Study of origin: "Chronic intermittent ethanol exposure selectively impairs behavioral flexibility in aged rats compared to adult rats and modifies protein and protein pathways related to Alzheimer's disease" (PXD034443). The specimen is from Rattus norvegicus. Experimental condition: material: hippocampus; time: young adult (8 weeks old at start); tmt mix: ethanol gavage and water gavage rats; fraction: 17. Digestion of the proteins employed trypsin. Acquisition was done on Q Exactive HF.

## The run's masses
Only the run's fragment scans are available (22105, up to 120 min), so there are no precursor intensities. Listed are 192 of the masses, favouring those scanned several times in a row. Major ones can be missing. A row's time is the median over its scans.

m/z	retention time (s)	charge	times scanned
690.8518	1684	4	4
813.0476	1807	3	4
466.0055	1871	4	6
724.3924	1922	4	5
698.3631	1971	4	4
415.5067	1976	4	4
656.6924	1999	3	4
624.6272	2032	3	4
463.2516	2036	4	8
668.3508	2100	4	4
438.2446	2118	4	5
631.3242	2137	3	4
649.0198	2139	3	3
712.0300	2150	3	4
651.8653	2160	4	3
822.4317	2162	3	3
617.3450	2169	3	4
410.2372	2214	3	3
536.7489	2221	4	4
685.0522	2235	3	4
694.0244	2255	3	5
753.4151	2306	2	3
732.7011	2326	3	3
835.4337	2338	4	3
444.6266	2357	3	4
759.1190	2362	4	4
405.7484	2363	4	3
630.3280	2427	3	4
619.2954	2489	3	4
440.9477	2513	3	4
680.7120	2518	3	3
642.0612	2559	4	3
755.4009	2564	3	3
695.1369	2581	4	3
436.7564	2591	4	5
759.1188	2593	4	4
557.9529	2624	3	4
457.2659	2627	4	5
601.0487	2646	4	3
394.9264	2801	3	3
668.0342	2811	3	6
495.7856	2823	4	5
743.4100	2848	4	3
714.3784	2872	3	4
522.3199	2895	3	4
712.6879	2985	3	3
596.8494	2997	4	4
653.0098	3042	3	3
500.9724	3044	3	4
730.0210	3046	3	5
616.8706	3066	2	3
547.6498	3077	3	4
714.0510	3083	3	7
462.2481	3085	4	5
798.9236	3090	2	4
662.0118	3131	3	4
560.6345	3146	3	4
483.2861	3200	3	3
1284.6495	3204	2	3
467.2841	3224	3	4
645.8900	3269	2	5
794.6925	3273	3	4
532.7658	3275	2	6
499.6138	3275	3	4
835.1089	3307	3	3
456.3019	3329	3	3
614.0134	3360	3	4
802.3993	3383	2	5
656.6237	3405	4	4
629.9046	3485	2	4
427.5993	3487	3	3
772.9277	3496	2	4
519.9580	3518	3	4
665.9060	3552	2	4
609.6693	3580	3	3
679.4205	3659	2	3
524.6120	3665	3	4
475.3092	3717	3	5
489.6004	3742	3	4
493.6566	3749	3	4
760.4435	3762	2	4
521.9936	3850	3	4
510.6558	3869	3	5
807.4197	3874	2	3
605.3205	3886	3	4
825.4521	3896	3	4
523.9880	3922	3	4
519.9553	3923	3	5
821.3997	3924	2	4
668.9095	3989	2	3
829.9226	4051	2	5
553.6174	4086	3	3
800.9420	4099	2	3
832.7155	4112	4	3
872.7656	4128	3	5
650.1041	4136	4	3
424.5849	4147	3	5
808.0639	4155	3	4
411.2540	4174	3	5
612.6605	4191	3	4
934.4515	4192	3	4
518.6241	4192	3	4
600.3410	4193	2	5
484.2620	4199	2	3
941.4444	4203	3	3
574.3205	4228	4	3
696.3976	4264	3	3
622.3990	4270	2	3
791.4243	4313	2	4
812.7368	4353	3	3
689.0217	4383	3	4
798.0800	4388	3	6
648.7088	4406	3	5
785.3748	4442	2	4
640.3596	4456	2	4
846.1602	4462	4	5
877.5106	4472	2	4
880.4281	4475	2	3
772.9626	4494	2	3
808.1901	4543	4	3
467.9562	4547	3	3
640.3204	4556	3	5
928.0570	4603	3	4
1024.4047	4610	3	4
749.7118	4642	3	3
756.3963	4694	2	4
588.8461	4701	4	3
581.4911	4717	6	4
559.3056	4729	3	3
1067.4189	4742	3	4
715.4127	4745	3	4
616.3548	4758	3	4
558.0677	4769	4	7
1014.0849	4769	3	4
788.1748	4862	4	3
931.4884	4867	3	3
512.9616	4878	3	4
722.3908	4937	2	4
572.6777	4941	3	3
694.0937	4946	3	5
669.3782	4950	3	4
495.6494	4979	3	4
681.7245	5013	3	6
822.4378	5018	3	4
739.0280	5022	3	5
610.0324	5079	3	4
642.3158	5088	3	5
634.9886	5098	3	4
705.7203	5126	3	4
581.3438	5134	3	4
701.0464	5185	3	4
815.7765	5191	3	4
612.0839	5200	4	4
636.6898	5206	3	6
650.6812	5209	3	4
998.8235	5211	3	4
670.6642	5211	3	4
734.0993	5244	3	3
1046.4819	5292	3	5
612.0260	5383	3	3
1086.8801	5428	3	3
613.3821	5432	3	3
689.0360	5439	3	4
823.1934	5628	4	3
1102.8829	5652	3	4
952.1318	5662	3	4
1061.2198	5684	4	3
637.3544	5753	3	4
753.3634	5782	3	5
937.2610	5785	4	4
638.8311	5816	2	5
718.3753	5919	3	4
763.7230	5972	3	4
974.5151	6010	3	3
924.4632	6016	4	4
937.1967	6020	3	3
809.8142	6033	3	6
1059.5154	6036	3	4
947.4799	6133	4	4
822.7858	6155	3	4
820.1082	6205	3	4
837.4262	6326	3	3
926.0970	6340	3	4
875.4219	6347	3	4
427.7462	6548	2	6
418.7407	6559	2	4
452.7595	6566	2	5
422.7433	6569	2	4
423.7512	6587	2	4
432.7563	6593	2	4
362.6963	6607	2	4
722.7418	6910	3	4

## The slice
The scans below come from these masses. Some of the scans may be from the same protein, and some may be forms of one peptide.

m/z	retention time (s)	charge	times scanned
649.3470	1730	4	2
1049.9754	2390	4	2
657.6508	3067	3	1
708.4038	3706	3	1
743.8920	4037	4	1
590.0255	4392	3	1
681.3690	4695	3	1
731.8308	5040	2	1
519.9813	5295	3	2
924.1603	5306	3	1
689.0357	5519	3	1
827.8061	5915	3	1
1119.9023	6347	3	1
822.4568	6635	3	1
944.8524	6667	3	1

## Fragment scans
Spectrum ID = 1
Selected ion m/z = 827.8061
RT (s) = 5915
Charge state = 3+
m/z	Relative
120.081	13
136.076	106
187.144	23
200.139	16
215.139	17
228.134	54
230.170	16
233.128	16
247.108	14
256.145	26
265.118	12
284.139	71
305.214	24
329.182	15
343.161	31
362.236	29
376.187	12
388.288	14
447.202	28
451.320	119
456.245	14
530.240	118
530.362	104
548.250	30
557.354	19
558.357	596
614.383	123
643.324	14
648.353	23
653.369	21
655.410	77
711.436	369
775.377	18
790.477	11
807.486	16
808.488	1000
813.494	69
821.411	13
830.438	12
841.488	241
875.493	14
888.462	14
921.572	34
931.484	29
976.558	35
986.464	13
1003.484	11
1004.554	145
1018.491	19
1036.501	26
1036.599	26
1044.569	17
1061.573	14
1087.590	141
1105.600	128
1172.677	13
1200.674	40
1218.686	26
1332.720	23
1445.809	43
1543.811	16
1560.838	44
Interpretation: [TMTpro]-GPVPWYTINLDLPPYK[TMTpro]
ID confidence: confident, 99%
Could also be: n/a
Protein: Acid ceramidase (Asah1, Q6P7S1)
Assigned peaks: 136.076 -> immonium Y, 187.144 -> int(TI-CO), 200.139 -> int(IN-CO), 215.139 -> int(TI), 228.134 -> int(IN), 247.108 -> int(YT-H2O), 256.145 -> int(PW-CO), 265.118 -> int(YT), 284.139 -> int(PW), 305.214 -> cleaved tag, 329.182 -> int(TIN), 343.161 -> int(NLD), 362.236 -> b1, 447.202 -> int(PWY), 451.320 -> y1, 456.245 -> int(INLD), 530.362 -> a3, 548.250 -> int(PWYT), 558.357 -> b3, 614.383 -> y2, 643.324 -> int(PVPWY), 655.410 -> b4, 711.436 -> y3, 775.377 -> int(PWYTIN), 790.477 -> y4-H2O, 808.488 -> y4, 813.494 -> a5, 841.488 -> b5, 921.572 -> y5, 976.558 -> a6, 1004.554 -> b6, 1036.599 -> y6, 1087.590 -> b7-H2O, 1105.600 -> b7, 1200.674 -> b8-H2O, 1218.686 -> b8, 1332.720 -> b9, 1445.809 -> b10, 1543.811 -> b11-NH3, 1560.838 -> b11

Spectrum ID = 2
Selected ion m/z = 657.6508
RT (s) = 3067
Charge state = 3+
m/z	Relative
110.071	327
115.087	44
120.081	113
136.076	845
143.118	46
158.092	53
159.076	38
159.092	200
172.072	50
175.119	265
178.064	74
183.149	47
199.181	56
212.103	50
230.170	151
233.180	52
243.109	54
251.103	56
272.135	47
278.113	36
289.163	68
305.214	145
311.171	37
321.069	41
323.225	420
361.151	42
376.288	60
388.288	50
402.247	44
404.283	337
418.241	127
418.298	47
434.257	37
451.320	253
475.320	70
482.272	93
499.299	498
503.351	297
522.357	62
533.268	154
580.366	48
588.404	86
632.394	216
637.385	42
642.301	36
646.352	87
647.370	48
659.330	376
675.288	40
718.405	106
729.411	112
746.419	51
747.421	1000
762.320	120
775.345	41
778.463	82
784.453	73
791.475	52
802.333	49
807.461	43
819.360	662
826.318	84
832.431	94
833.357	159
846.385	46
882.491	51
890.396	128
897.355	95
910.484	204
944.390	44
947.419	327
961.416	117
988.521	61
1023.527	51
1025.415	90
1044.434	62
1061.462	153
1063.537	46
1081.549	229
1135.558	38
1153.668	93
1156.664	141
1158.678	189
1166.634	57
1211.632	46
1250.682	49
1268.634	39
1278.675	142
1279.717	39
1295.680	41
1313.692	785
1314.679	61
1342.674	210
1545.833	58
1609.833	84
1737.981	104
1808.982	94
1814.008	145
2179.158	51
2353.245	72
Interpretation: [TMTpro]-VVEDYNGAC[Carbamidomethyl]C[Carbamidomethyl]PLNR
ID confidence: confident, 99%
Could also be: n/a
Protein: Palmitoyltransferase (Zdhhc6, F1LQB4)
Assigned peaks: 136.076 -> immonium Y, 158.092 -> y1-NH3, 172.072 -> int(NG), 175.119 -> y1, 243.109 -> int(NGA), 272.135 -> y2-NH3, 278.113 -> int(YN), 289.163 -> y2, 305.214 -> cleaved tag, 321.069 -> int(C[Carbamidomethyl]C[Carbamidomethyl]), 376.288 -> a1, 402.247 -> y3, 404.283 -> b1, 482.272 -> y4-NH3, 499.299 -> y4, 503.351 -> b2, 632.394 -> b3, 642.301 -> y5-NH3, 659.330 -> y5, 729.411 -> b4-H2O, 747.421 -> b4, 802.333 -> y6-NH3, 819.360 -> y6, 882.491 -> a5, 890.396 -> y7, 910.484 -> b5, 947.419 -> y8, 1044.434 -> y9-NH3, 1061.462 -> y9, 1063.537 -> b7-H2O, 1081.549 -> b7, 1135.558 -> b8-NH3

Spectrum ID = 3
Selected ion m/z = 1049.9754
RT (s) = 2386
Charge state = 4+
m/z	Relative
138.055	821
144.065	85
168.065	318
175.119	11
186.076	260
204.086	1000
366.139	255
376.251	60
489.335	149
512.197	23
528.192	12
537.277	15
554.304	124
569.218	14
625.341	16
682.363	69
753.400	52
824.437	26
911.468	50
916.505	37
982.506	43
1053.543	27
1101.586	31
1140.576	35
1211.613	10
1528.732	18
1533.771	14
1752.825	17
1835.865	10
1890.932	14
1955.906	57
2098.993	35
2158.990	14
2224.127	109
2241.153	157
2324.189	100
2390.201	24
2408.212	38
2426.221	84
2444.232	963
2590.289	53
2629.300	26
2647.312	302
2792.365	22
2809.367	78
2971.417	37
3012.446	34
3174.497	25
Interpretation: [TMTpro]-ALPGGTDNASAASAAGAPGPQR plus an N-glycan near 1956 Da; its composition is open
ID confidence: probable, 90%
Could also be: n/a
Protein: Neuronal pentraxin receptor (Nptxr, O35764)
Assigned peaks: 138.055 -> HexNAc fragment oxonium, 144.065 -> HexNAc fragment oxonium, 168.065 -> HexNAc-2H2O oxonium, 175.119 -> y1, 186.076 -> HexNAc-H2O oxonium, 204.086 -> HexNAc oxonium, 366.139 -> HexHexNAc oxonium, 376.251 -> b1, 489.335 -> b2, 512.197 -> HexHexNAcFuc oxonium, 528.192 -> Hex2HexNAc oxonium, 537.277 -> y5-NH3, 554.304 -> y5, 625.341 -> y6, 682.363 -> y7, 753.400 -> y8, 824.437 -> y9, 911.468 -> y10, 916.505 -> b7, 982.506 -> y11, 1053.543 -> y12, 1101.586 -> b9, 1140.576 -> y13, 1211.613 -> y14, 1752.825 -> y20, 2241.153 -> Y0, 2444.232 -> Y1, 2590.289 -> Y1+Fuc, 2647.312 -> Y2, 2809.367 -> Y3, 2971.417 -> Y4

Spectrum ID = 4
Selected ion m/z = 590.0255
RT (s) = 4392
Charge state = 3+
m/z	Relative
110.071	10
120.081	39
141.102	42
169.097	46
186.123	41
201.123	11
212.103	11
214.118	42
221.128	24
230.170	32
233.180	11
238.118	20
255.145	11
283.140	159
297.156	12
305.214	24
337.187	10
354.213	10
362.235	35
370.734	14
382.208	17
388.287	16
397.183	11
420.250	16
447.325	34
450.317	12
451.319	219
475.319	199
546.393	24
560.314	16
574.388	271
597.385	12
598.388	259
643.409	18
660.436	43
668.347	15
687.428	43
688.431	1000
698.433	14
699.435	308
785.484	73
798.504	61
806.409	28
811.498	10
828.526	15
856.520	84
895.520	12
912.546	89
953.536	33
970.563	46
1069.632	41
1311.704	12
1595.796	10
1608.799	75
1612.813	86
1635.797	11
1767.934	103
Interpretation: [TMTpro]-GLVNPANVTFK[TMTpro]
ID confidence: confident, 99%
Could also be: n/a
Protein: Acyl-protein thioesterase 1 (Lypla1, P70470)
Assigned peaks: 120.081 -> immonium F, 141.102 -> int(PA-CO), 169.097 -> int(PA), 186.123 -> int(VN-CO), 201.123 -> int(VT), 212.103 -> int(NP), 214.118 -> int(VN), 283.140 -> int(NPA), 305.214 -> cleaved tag, 362.235 -> b1, 382.208 -> int(VNPA), 397.183 -> int(NPAN), 447.325 -> a2, 451.319 -> y1, 475.319 -> b2, 546.393 -> a3, 574.388 -> b3, 598.388 -> y2, 660.436 -> a4, 688.431 -> b4, 699.435 -> y3, 785.484 -> b5, 798.504 -> y4, 828.526 -> a6, 856.520 -> b6, 895.520 -> y5-NH3, 912.546 -> y5, 953.536 -> b7-NH3, 970.563 -> b7, 1069.632 -> b8

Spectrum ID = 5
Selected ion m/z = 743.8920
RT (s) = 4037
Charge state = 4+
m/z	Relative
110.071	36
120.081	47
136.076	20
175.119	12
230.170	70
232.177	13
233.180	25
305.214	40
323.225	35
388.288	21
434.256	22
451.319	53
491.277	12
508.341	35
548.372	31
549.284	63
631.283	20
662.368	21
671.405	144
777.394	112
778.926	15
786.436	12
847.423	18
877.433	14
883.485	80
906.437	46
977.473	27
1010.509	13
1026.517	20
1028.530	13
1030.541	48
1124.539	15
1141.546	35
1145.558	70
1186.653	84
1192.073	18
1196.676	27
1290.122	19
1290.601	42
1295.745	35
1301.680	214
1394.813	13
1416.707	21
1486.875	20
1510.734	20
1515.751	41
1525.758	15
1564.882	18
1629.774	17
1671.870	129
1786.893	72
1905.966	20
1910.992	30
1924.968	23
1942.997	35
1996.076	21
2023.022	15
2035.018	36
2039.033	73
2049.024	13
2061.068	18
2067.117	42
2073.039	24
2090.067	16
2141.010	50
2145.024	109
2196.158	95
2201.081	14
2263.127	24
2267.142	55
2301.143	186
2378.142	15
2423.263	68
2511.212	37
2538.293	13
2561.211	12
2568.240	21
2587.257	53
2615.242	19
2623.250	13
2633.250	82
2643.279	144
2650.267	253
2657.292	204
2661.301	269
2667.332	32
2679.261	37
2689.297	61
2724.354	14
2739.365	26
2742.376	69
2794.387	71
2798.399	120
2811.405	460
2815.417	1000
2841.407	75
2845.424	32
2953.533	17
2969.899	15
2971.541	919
Interpretation: [TMTpro]-EDLDEAFK[TMTpro]DDRFPDYGK[TMTpro]
ID confidence: confident, 99%
Could also be: n/a
Protein: Tensin 1 (Tns1, A0A8I6A656)
Assigned peaks: 120.081 -> immonium F, 136.076 -> immonium Y, 305.214 -> cleaved tag, 434.256 -> b1, 451.319 -> y1, 508.341 -> y2, 549.284 -> b2, 662.368 -> b3, 671.405 -> y3, 777.394 -> b4, 778.926 -> b8^2, 786.436 -> y4, 883.485 -> y5, 906.437 -> b5, 977.473 -> b6, 1124.539 -> b7, 1186.653 -> y7, 1301.680 -> y8, 1416.707 -> y9, 1671.870 -> b9, 1786.893 -> b10, 1942.997 -> b11, 1996.076 -> y11, 2067.117 -> y12, 2073.039 -> b12-NH3, 2090.067 -> b12, 2196.158 -> y13

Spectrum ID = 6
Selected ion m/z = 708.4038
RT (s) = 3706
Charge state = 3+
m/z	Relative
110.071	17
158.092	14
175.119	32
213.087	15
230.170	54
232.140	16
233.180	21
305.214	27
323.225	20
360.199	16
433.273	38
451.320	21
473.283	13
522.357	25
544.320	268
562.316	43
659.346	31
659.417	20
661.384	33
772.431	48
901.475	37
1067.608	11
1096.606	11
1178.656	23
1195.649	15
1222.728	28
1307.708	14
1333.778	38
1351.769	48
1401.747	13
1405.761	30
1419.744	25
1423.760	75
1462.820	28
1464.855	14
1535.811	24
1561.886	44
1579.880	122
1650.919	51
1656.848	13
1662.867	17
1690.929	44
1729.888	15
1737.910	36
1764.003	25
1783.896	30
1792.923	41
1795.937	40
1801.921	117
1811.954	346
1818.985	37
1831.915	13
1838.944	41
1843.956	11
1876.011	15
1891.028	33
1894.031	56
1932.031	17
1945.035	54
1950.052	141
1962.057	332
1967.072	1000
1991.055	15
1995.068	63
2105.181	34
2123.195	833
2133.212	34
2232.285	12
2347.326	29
Interpretation: [TMTpro]-QEVEK[TMTpro]ELDALQGR
ID confidence: confident, 99%
Could also be: n/a
Protein: Neuronal pentraxin receptor (Nptxr, O35764)
Assigned peaks: 158.092 -> y1-NH3, 175.119 -> y1, 232.140 -> y2, 305.214 -> cleaved tag, 360.199 -> y3, 433.273 -> b1, 473.283 -> y4, 544.320 -> y5, 562.316 -> b2, 659.346 -> y6, 661.384 -> b3, 772.431 -> y7, 901.475 -> y8, 1222.728 -> b5, 1333.778 -> y9, 1351.769 -> b6, 1462.820 -> y10, 1464.855 -> b7, 1561.886 -> y11, 1579.880 -> b8, 1650.919 -> b9, 1690.929 -> y12, 1764.003 -> b10, 2123.195 -> p

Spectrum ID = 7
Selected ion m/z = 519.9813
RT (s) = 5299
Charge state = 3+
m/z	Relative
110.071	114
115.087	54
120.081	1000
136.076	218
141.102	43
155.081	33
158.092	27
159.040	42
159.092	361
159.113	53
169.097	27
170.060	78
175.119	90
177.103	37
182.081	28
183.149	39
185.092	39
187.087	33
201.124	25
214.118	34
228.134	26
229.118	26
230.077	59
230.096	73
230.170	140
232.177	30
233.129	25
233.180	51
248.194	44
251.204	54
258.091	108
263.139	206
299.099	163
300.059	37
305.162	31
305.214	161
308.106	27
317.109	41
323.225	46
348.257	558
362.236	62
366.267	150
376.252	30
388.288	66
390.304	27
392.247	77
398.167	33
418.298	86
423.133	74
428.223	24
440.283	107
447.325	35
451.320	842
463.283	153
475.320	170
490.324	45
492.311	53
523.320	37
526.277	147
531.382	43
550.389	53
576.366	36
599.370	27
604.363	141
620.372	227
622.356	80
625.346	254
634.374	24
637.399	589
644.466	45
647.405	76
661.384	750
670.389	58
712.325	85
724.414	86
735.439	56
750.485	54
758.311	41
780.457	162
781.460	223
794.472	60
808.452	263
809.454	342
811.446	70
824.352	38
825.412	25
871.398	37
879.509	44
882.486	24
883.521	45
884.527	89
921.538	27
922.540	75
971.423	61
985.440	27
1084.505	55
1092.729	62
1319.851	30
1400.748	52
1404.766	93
Interpretation: [TMTpro]-GLEGFLWK[TMTpro]
ID confidence: confident, 99%
Could also be: n/a
Protein: Nidogen 1 (Nid1, F1LM84)
Assigned peaks: 120.081 -> immonium F, 159.092 -> immonium W, 305.214 -> cleaved tag, 362.236 -> b1, 447.325 -> a2, 451.320 -> y1, 475.320 -> b2, 576.366 -> a3, 604.363 -> b3, 620.372 -> y2-NH3, 637.399 -> y2, 661.384 -> b4, 750.485 -> y3, 780.457 -> a5, 808.452 -> b5, 921.538 -> b6

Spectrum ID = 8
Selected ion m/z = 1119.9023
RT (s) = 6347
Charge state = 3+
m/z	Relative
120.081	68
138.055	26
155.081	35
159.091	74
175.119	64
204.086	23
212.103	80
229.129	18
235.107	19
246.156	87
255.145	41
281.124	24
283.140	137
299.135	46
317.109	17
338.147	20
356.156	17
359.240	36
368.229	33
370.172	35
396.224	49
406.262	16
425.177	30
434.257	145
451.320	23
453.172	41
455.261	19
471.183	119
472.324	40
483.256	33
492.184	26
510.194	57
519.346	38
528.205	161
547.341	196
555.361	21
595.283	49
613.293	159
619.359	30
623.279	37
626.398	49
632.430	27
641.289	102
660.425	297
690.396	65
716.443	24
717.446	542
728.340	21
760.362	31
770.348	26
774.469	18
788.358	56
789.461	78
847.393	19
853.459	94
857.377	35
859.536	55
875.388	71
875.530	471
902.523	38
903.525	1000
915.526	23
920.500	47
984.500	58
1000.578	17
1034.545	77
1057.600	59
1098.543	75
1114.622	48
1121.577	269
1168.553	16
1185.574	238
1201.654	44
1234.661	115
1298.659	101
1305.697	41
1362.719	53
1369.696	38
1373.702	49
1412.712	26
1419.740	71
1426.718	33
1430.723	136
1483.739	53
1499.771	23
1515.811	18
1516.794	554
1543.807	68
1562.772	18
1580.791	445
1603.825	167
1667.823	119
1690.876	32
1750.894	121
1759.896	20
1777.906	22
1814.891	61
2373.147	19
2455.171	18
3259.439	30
Interpretation: [TMTpro]-EIIGWPGGSGDGIFSPGGAISNMYAM[Oxidation]LIAR
ID confidence: confident, 99%
Could also be: n/a
Protein: Glutamate decarboxylase 2 (Gad2, Q05683)
Assigned peaks: 120.081 -> immonium F, 155.081 -> int(PG), 159.091 -> immonium W, 175.119 -> y1, 212.103 -> int(PGG), 229.129 -> y2-NH3, 235.107 -> int(FS), 246.156 -> y2, 283.140 -> int(PGGA), 299.135 -> int(PGGS), 317.109 -> int(GSGD), 356.156 -> int(PGGSG), 359.240 -> y3, 396.224 -> int(PGGAI), 406.262 -> a1, 434.257 -> b1, 471.183 -> int(PGGSGD), 472.324 -> y4, 483.256 -> int(PGGAIS), 519.346 -> a2, 547.341 -> b2, 555.361 -> y5-CH4SO, 619.359 -> y5, 626.398 -> y6-CH4SO, 632.430 -> a3, 660.425 -> b3, 690.396 -> y6, 717.446 -> b4, 789.461 -> y7-CH4SO, 853.459 -> y7, 875.530 -> a5, 903.525 -> b5, 920.500 -> y8-CH4SO, 984.500 -> y8, 1000.578 -> b6, 1034.545 -> y9-CH4SO, 1057.600 -> b7, 1098.543 -> y9, 1114.622 -> b8, 1121.577 -> y10-CH4SO, 1168.553 -> y10-NH3, 1185.574 -> y10, 1201.654 -> b9, 1234.661 -> y11-CH4SO, 1298.659 -> y11, 1305.697 -> y12-CH4SO, 1362.719 -> y13-CH4SO, 1369.696 -> y12, 1373.702 -> b11, 1412.712 -> b12-H2O, 1419.740 -> y14-CH4SO, 1426.718 -> y13, 1430.723 -> b12, 1483.739 -> y14, 1515.811 -> a13, 1516.794 -> y15-CH4SO, 1543.807 -> b13, 1562.772 -> y15-H2O, 1580.791 -> y15, 1603.825 -> y16-CH4SO, 1667.823 -> y16, 1690.876 -> b14, 1750.894 -> y17-CH4SO, 1759.896 -> b15-H2O, 1777.906 -> b15, 1814.891 -> y17, 2455.171 -> y25

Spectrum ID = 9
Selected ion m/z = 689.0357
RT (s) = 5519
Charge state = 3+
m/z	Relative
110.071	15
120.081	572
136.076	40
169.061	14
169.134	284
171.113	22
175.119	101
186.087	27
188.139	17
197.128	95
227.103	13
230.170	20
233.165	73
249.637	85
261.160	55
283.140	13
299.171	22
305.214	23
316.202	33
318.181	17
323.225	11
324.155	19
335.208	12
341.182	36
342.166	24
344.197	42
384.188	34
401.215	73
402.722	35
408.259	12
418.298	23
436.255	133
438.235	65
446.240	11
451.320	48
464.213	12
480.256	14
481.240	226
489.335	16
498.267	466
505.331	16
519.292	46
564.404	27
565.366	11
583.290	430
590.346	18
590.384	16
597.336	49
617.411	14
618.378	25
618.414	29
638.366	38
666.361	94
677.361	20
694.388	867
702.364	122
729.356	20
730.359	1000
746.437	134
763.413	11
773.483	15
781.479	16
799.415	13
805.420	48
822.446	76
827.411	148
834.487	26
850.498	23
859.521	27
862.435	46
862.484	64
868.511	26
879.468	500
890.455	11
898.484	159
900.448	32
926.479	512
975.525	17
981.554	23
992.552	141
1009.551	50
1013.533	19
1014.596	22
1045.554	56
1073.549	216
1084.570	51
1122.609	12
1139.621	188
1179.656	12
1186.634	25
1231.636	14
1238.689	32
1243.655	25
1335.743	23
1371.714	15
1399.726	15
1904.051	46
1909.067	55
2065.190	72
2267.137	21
Interpretation: [TMTpro]-MM[Oxidation]FPVFLGQPVPPER
ID confidence: confident, 98%
Could also be: n/a
Protein: glutathione transferase (Gstt3, A0A8I6GKZ0)
Assigned peaks: 120.081 -> immonium F, 169.134 -> int(PV-CO), 171.113 -> int(LG), 175.119 -> y1, 186.087 -> int(GQ), 197.128 -> int(PV), 227.103 -> int(PE), 233.165 -> int(FL-CO), 249.637 -> y4^2, 261.160 -> int(FL), 283.140 -> int(GQP), 299.171 -> y5^2, 305.214 -> cleaved tag, 318.181 -> int(FLG), 324.155 -> int(PPE), 344.197 -> int(FPV), 384.188 -> y3-NH3, 401.215 -> y3, 402.722 -> y7-H2O^2, 408.259 -> a1, 436.255 -> b1, 446.240 -> int(FLGQ), 480.256 -> y4-H2O, 481.240 -> y4-NH3, 498.267 -> y4, 519.292 -> b2-CH4SO, 583.290 -> b2, 597.336 -> y5, 666.361 -> b3-CH4SO, 677.361 -> y6-NH3, 694.388 -> y6, 702.364 -> a3, 730.359 -> b3, 763.413 -> b4-CH4SO, 799.415 -> a4, 805.420 -> y7-NH3, 822.446 -> y7, 827.411 -> b4, 862.435 -> y8-NH3, 862.484 -> b5-CH4SO, 879.468 -> y8, 898.484 -> a5, 926.479 -> b5, 975.525 -> y9-NH3, 992.552 -> y9, 1009.551 -> b6-CH4SO, 1045.554 -> a6, 1073.549 -> b6, 1139.621 -> y10, 1179.656 -> b8-CH4SO, 1186.634 -> b7, 1238.689 -> y11, 1243.655 -> b8, 1335.743 -> y12, 1371.714 -> b9

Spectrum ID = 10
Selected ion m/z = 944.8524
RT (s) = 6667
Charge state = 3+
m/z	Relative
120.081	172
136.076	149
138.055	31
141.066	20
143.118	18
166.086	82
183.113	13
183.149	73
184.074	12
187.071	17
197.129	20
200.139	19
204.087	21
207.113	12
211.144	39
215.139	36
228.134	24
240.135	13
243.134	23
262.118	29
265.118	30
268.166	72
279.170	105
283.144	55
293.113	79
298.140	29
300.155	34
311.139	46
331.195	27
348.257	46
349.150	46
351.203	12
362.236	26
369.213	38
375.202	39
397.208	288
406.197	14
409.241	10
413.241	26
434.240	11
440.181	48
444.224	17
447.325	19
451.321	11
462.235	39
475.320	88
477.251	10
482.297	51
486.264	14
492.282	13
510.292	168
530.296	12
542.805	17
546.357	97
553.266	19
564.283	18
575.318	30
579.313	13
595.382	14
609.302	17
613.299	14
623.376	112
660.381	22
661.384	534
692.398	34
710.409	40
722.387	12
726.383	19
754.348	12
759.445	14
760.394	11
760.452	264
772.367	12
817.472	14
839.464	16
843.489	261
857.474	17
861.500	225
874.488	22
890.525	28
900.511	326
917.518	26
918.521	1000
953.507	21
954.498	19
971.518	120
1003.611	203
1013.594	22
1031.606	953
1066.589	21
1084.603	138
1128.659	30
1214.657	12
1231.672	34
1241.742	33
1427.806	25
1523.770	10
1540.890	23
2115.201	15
Interpretation: [TMTpro]-GIADVTGIPLGEIISFNIFYELF
ID confidence: confident, 99%
Could also be: n/a
Protein: Acid ceramidase (Asah1, Q6P7S1)
Assigned peaks: 120.081 -> immonium F, 136.076 -> immonium Y, 166.086 -> y1, 183.149 -> int(IP-CO), 187.071 -> int(AD), 200.139 -> int(NI-CO), 211.144 -> int(IP), 215.139 -> int(EI-CO), 228.134 -> int(NI), 243.134 -> int(EI), 262.118 -> int(FN), 265.118 -> int(YE-CO), 268.166 -> int(GIP), 279.170 -> y2, 283.144 -> int(FY-CO), 293.113 -> int(YE), 300.155 -> int(IAD), 311.139 -> int(FY), 349.150 -> int(SFN), 362.236 -> b1, 369.213 -> int(TGIP), 375.202 -> int(FNI), 397.208 -> int(PLGE), 406.197 -> int(YEL), 413.241 -> int(LGEI), 440.181 -> int(FYE), 447.325 -> a2, 462.235 -> int(ISFN), 475.320 -> b2, 510.292 -> int(PLGEI), 546.357 -> b3, 553.266 -> y4-H2O, 623.376 -> int(PLGEII), 661.384 -> b4, 760.452 -> b5, 843.489 -> b6-H2O, 861.500 -> b6, 890.525 -> a7, 900.511 -> b7-H2O, 918.521 -> b7, 1003.611 -> a8, 1013.594 -> b8-H2O, 1031.606 -> b8, 1128.659 -> b9, 1241.742 -> b10, 1427.806 -> b12, 1540.890 -> b13, 2115.201 -> b18

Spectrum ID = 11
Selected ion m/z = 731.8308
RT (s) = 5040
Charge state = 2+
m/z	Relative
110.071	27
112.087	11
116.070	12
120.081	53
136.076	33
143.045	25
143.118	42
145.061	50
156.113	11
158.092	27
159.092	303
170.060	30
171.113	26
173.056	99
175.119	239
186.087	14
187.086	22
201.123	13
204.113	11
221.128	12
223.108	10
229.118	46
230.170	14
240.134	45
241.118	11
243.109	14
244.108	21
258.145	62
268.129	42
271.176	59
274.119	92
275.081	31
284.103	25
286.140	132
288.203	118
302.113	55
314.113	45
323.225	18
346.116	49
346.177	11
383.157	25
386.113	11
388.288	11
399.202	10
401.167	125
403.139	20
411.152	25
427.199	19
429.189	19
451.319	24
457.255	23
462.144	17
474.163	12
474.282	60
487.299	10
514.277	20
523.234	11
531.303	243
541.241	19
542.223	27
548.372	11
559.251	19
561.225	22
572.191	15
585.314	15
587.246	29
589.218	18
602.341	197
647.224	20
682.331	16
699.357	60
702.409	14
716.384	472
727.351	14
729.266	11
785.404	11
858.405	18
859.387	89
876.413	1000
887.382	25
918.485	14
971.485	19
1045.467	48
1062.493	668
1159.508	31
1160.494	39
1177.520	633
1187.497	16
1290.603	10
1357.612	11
Interpretation: DGLDWC[Carbamidomethyl]NAGWLR
ID confidence: confident, 99%
Could also be: n/a
Protein: Hyaluronan and proteoglycan link protein 4 (Hapln4, A0ABK0LGA2)
Assigned peaks: 112.087 -> immonium R-NH3, 143.118 -> int(GL-CO), 145.061 -> a2, 158.092 -> y1-NH3, 159.092 -> immonium W, 171.113 -> int(GL), 173.056 -> b2, 175.119 -> y1, 186.087 -> int(NA), 201.123 -> int(LD-CO), 229.118 -> int(LD), 243.109 -> int(NAG), 244.108 -> int(GW), 258.145 -> a3, 268.129 -> b3-H2O, 271.176 -> y2-NH3, 274.119 -> int(DW-CO), 275.081 -> int(C[Carbamidomethyl]N), 286.140 -> b3, 288.203 -> y2, 302.113 -> int(DW), 346.116 -> int(C[Carbamidomethyl]NA), 383.157 -> b4-H2O, 401.167 -> b4, 403.139 -> int(C[Carbamidomethyl]NAG), 429.189 -> int(NAGW), 457.255 -> y3-NH3, 462.144 -> int(DWC[Carbamidomethyl]), 474.282 -> y3, 514.277 -> y4-NH3, 523.234 -> y8-NH3^2, 531.303 -> y4, 559.251 -> a5, 585.314 -> y5-NH3, 587.246 -> b5, 602.341 -> y5, 699.357 -> y6-NH3, 716.384 -> y6, 729.266 -> b6-H2O, 859.387 -> y7-NH3, 876.413 -> y7, 1045.467 -> y8-NH3, 1062.493 -> y8, 1159.508 -> y9-H2O, 1160.494 -> y9-NH3, 1177.520 -> y9, 1290.603 -> y10

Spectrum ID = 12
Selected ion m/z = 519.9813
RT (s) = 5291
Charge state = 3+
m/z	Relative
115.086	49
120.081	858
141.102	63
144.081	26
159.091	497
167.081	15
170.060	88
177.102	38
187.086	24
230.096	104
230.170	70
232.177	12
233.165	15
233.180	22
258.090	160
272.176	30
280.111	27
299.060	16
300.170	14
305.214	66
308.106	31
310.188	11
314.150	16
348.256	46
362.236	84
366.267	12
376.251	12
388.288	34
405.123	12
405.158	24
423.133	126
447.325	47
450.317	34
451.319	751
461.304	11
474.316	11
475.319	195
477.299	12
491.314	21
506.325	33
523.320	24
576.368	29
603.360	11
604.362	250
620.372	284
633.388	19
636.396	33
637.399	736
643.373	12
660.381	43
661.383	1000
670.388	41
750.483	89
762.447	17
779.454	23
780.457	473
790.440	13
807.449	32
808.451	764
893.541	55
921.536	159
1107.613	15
Same precursor as scan 7 and at about the same time. Recurring here: that scan's b2, b3, b4, b5, b6, y1, y2 and y3.
Interpretation: [TMTpro]-GLEGFLWK[TMTpro]
ID confidence: confident, 99%
Could also be: n/a
Protein: Nidogen 1 (Nid1, F1LM84)
Assigned peaks: 120.081 -> immonium F, 159.091 -> immonium W, 272.176 -> int(LW-CO), 300.170 -> int(LW), 305.214 -> cleaved tag, 362.236 -> b1, 447.325 -> a2, 451.319 -> y1, 475.319 -> b2, 576.368 -> a3, 604.362 -> b3, 620.372 -> y2-NH3, 633.388 -> a4, 637.399 -> y2, 643.373 -> b4-H2O, 661.383 -> b4, 750.483 -> y3, 780.457 -> a5, 790.440 -> b5-H2O, 808.451 -> b5, 893.541 -> a6, 921.536 -> b6, 1107.613 -> b7

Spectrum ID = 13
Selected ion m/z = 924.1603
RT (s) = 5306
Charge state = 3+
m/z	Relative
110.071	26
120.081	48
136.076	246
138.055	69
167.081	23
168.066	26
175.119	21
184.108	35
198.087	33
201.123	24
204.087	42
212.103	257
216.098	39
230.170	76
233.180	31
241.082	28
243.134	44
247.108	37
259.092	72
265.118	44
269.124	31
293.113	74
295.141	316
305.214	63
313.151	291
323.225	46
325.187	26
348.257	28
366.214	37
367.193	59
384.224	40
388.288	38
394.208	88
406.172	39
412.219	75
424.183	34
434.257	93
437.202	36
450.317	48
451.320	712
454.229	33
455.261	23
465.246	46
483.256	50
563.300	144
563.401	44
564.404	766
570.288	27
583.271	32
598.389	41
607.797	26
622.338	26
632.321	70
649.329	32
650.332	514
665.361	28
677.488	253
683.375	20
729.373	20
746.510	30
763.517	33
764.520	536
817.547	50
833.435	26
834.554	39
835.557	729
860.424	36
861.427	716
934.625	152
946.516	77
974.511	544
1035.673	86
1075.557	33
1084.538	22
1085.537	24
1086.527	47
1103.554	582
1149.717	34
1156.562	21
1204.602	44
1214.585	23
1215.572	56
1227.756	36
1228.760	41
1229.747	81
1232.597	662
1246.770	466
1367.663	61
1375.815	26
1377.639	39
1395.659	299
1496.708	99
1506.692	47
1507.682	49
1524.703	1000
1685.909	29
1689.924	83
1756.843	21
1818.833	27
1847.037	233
Interpretation: [TMTpro]-EESPNLEEYEPNTVASLLK[TMTpro]
ID confidence: confident, 99%
Could also be: n/a
Protein: RalA-binding protein 1 (Ralbp1, Q62796)
Assigned peaks: 136.076 -> immonium Y, 184.108 -> int(PN-CO), 198.087 -> int(NT-H2O), 201.123 -> int(TV), 212.103 -> int(PN), 216.098 -> int(NT), 241.082 -> int(EE-H2O), 243.134 -> int(LE), 259.092 -> int(EE), 265.118 -> int(EY-CO), 293.113 -> int(EY), 295.141 -> int(PNT-H2O), 305.214 -> cleaved tag, 313.151 -> int(PNT), 325.187 -> int(PNL), 412.219 -> int(SPNL), 434.257 -> b1, 451.320 -> y1, 454.229 -> int(PNLE), 483.256 -> int(PNTVA), 563.300 -> b2, 564.404 -> y2, 570.288 -> int(PNTVAS), 583.271 -> int(PNLEE), 622.338 -> a3, 632.321 -> b3-H2O, 650.332 -> b3, 677.488 -> y3, 729.373 -> b4-H2O, 746.510 -> y4-H2O, 764.520 -> y4, 817.547 -> y5-H2O, 833.435 -> a5, 835.557 -> y5, 861.427 -> b5, 934.625 -> y6, 946.516 -> y14-H2O^2, 974.511 -> b6, 1035.673 -> y7, 1075.557 -> a7, 1085.537 -> b7-H2O, 1086.527 -> b7-NH3, 1103.554 -> b7, 1149.717 -> y8, 1204.602 -> a8, 1214.585 -> b8-H2O, 1215.572 -> b8-NH3, 1228.760 -> y9-H2O, 1229.747 -> y9-NH3, 1232.597 -> b8, 1246.770 -> y9, 1367.663 -> a9, 1375.815 -> y10, 1377.639 -> b9-H2O, 1395.659 -> b9, 1496.708 -> a10, 1506.692 -> b10-H2O, 1507.682 -> b10-NH3, 1524.703 -> b10, 1818.833 -> b13-H2O

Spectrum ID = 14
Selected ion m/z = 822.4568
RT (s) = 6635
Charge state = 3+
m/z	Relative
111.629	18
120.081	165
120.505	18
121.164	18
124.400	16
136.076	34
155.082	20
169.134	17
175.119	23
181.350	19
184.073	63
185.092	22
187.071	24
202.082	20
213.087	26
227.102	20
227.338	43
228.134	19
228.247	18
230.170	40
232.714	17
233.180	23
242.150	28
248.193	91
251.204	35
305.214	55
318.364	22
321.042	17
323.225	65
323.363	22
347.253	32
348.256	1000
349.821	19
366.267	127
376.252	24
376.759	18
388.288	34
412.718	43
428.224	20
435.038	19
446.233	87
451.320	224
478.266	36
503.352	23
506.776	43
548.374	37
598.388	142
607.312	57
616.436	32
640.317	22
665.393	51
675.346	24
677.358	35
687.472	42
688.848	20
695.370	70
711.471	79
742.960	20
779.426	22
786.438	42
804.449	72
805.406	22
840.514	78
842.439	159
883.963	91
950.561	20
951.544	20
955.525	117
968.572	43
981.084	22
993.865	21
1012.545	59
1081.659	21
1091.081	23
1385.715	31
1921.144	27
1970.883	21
Interpretation: unidentified

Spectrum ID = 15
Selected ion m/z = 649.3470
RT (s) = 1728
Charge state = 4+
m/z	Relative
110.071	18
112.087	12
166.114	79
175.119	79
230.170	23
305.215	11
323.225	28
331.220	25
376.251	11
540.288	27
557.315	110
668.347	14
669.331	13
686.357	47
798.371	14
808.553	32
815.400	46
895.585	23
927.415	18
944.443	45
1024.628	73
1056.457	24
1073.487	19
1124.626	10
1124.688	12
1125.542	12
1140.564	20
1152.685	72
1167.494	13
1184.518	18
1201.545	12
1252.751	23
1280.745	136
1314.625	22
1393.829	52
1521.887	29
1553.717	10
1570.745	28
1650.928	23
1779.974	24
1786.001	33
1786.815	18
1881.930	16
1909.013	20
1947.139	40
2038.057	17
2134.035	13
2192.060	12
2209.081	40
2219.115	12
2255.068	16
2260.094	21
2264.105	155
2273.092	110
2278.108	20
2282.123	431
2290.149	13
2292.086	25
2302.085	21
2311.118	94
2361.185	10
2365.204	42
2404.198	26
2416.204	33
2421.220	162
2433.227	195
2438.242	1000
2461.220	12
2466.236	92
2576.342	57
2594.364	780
Interpretation: [TMTpro]-AK[TMTpro]SEQQLQEEEEPERR
ID confidence: confident, 99%
Could also be: n/a
Protein: RalA-binding protein 1 (Ralbp1, Q62796)
Assigned peaks: 112.087 -> immonium R-NH3, 166.114 -> y2^2, 175.119 -> y1, 305.215 -> cleaved tag, 331.220 -> y2, 376.251 -> b1, 540.288 -> y4-NH3, 557.315 -> y4, 668.347 -> y5-H2O, 669.331 -> y5-NH3, 686.357 -> y5, 798.371 -> y6-NH3, 808.553 -> b2, 815.400 -> y6, 895.585 -> b3, 927.415 -> y7-NH3, 944.443 -> y7, 1024.628 -> b4, 1056.457 -> y8-NH3, 1073.487 -> y8, 1124.688 -> a5, 1152.685 -> b5, 1184.518 -> y9-NH3, 1201.545 -> y9, 1252.751 -> a6, 1280.745 -> b6, 1314.625 -> y10, 1393.829 -> b7, 1521.887 -> b8, 1553.717 -> y12-NH3, 1570.745 -> y12, 1650.928 -> b9, 1779.974 -> b10, 1786.815 -> y14, 1909.013 -> b11, 2038.057 -> b12, 2219.115 -> y15, 2594.364 -> p

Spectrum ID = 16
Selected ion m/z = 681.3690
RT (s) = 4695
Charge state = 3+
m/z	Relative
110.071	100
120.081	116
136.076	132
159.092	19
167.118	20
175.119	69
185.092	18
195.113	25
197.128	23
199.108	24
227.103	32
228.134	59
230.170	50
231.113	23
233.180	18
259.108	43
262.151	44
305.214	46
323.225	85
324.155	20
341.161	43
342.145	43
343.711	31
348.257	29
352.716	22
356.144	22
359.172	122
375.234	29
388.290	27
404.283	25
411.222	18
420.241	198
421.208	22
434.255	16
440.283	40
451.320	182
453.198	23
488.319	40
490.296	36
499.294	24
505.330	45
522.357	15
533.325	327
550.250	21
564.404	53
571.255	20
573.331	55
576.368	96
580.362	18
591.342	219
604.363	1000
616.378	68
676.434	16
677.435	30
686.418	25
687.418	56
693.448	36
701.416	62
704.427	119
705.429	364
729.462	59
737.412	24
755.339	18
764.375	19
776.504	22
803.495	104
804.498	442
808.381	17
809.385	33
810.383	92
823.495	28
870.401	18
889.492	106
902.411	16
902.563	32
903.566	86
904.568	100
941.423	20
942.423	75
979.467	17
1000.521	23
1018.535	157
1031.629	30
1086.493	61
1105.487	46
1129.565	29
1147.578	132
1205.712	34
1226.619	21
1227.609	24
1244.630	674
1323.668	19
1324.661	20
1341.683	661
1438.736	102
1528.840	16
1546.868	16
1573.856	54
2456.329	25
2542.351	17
Interpretation: [TMTpro]-DLAPPPEEC[Carbamidomethyl]LQLISR
ID confidence: confident, 99%
Could also be: n/a
Protein: Nuclear pore complex protein Nup88 (Nup88, O08658)
Assigned peaks: 167.118 -> int(PP-CO), 175.119 -> y1, 195.113 -> int(PP), 199.108 -> int(PE-CO), 227.103 -> int(PE), 262.151 -> y2, 305.214 -> cleaved tag, 324.155 -> int(PPE), 356.144 -> int(PEE), 375.234 -> y3, 420.241 -> b1, 421.208 -> int(PPPE), 453.198 -> int(PPEE), 488.319 -> y4, 505.330 -> a2, 533.325 -> b2, 550.250 -> int(PPPEE), 576.368 -> a3, 604.363 -> b3, 616.378 -> y5, 701.416 -> b4, 729.462 -> y6, 889.492 -> y7, 1000.521 -> y8-H2O, 1018.535 -> y8, 1129.565 -> y9-H2O, 1147.578 -> y9, 1226.619 -> y10-H2O, 1227.609 -> y10-NH3, 1244.630 -> y10, 1323.668 -> y11-H2O, 1324.661 -> y11-NH3, 1341.683 -> y11, 1438.736 -> y12

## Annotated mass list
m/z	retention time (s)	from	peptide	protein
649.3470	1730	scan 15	[TMTpro]-AK[TMTpro]SEQQLQEEEEPERR	Ralbp1
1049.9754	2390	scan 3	[TMTpro]-ALPGGTDNASAASAAGAPGPQR with an N-glycan of about 1956 Da, composition not settled	Nptxr
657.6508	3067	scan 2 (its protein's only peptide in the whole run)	[TMTpro]-VVEDYNGAC[Carbamidomethyl]C[Carbamidomethyl]PLNR	Zdhhc6 (rests on one peptide)
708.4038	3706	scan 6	[TMTpro]-QEVEK[TMTpro]ELDALQGR	Nptxr
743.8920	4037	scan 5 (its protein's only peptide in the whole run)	[TMTpro]-EDLDEAFK[TMTpro]DDRFPDYGK[TMTpro]	Tns1 (rests on one peptide)
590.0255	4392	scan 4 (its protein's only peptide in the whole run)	[TMTpro]-GLVNPANVTFK[TMTpro]	Lypla1 (rests on one peptide)
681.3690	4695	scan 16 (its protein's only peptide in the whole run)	[TMTpro]-DLAPPPEEC[Carbamidomethyl]LQLISR	Nup88 (rests on one peptide)
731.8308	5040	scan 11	DGLDWC[Carbamidomethyl]NAGWLR	Hapln4
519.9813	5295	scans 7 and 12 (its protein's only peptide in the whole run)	[TMTpro]-GLEGFLWK[TMTpro]	Nid1 (rests on one peptide)
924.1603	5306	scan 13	[TMTpro]-EESPNLEEYEPNTVASLLK[TMTpro]	Ralbp1
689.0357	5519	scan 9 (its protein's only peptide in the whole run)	[TMTpro]-MM[Oxidation]FPVFLGQPVPPER	Gstt3 (rests on one peptide)
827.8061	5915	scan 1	[TMTpro]-GPVPWYTINLDLPPYK[TMTpro]	Asah1
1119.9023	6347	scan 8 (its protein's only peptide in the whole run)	[TMTpro]-EIIGWPGGSGDGIFSPGGAISNMYAM[Oxidation]LIAR	Gad2 (rests on one peptide)
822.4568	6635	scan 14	no label	-
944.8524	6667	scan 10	[TMTpro]-GIADVTGIPLGEIISFNIFYELF	Asah1

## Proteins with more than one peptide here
- Scans 1 and 10: 2 peptides of Acid ceramidase (Asah1, Q6P7S1). These scans cover residues 44-59 and 117-139 of its 394 residues.
- Scans 3 and 6: 2 peptides of Neuronal pentraxin receptor (Nptxr, O35764). These scans cover residues 35-56 and 259-271 of its 494 residues.
- Scans 13 and 15: 2 peptides of RalA-binding protein 1 (Ralbp1, Q62796). These scans cover residues 250-268 and 598-613 of its 647 residues.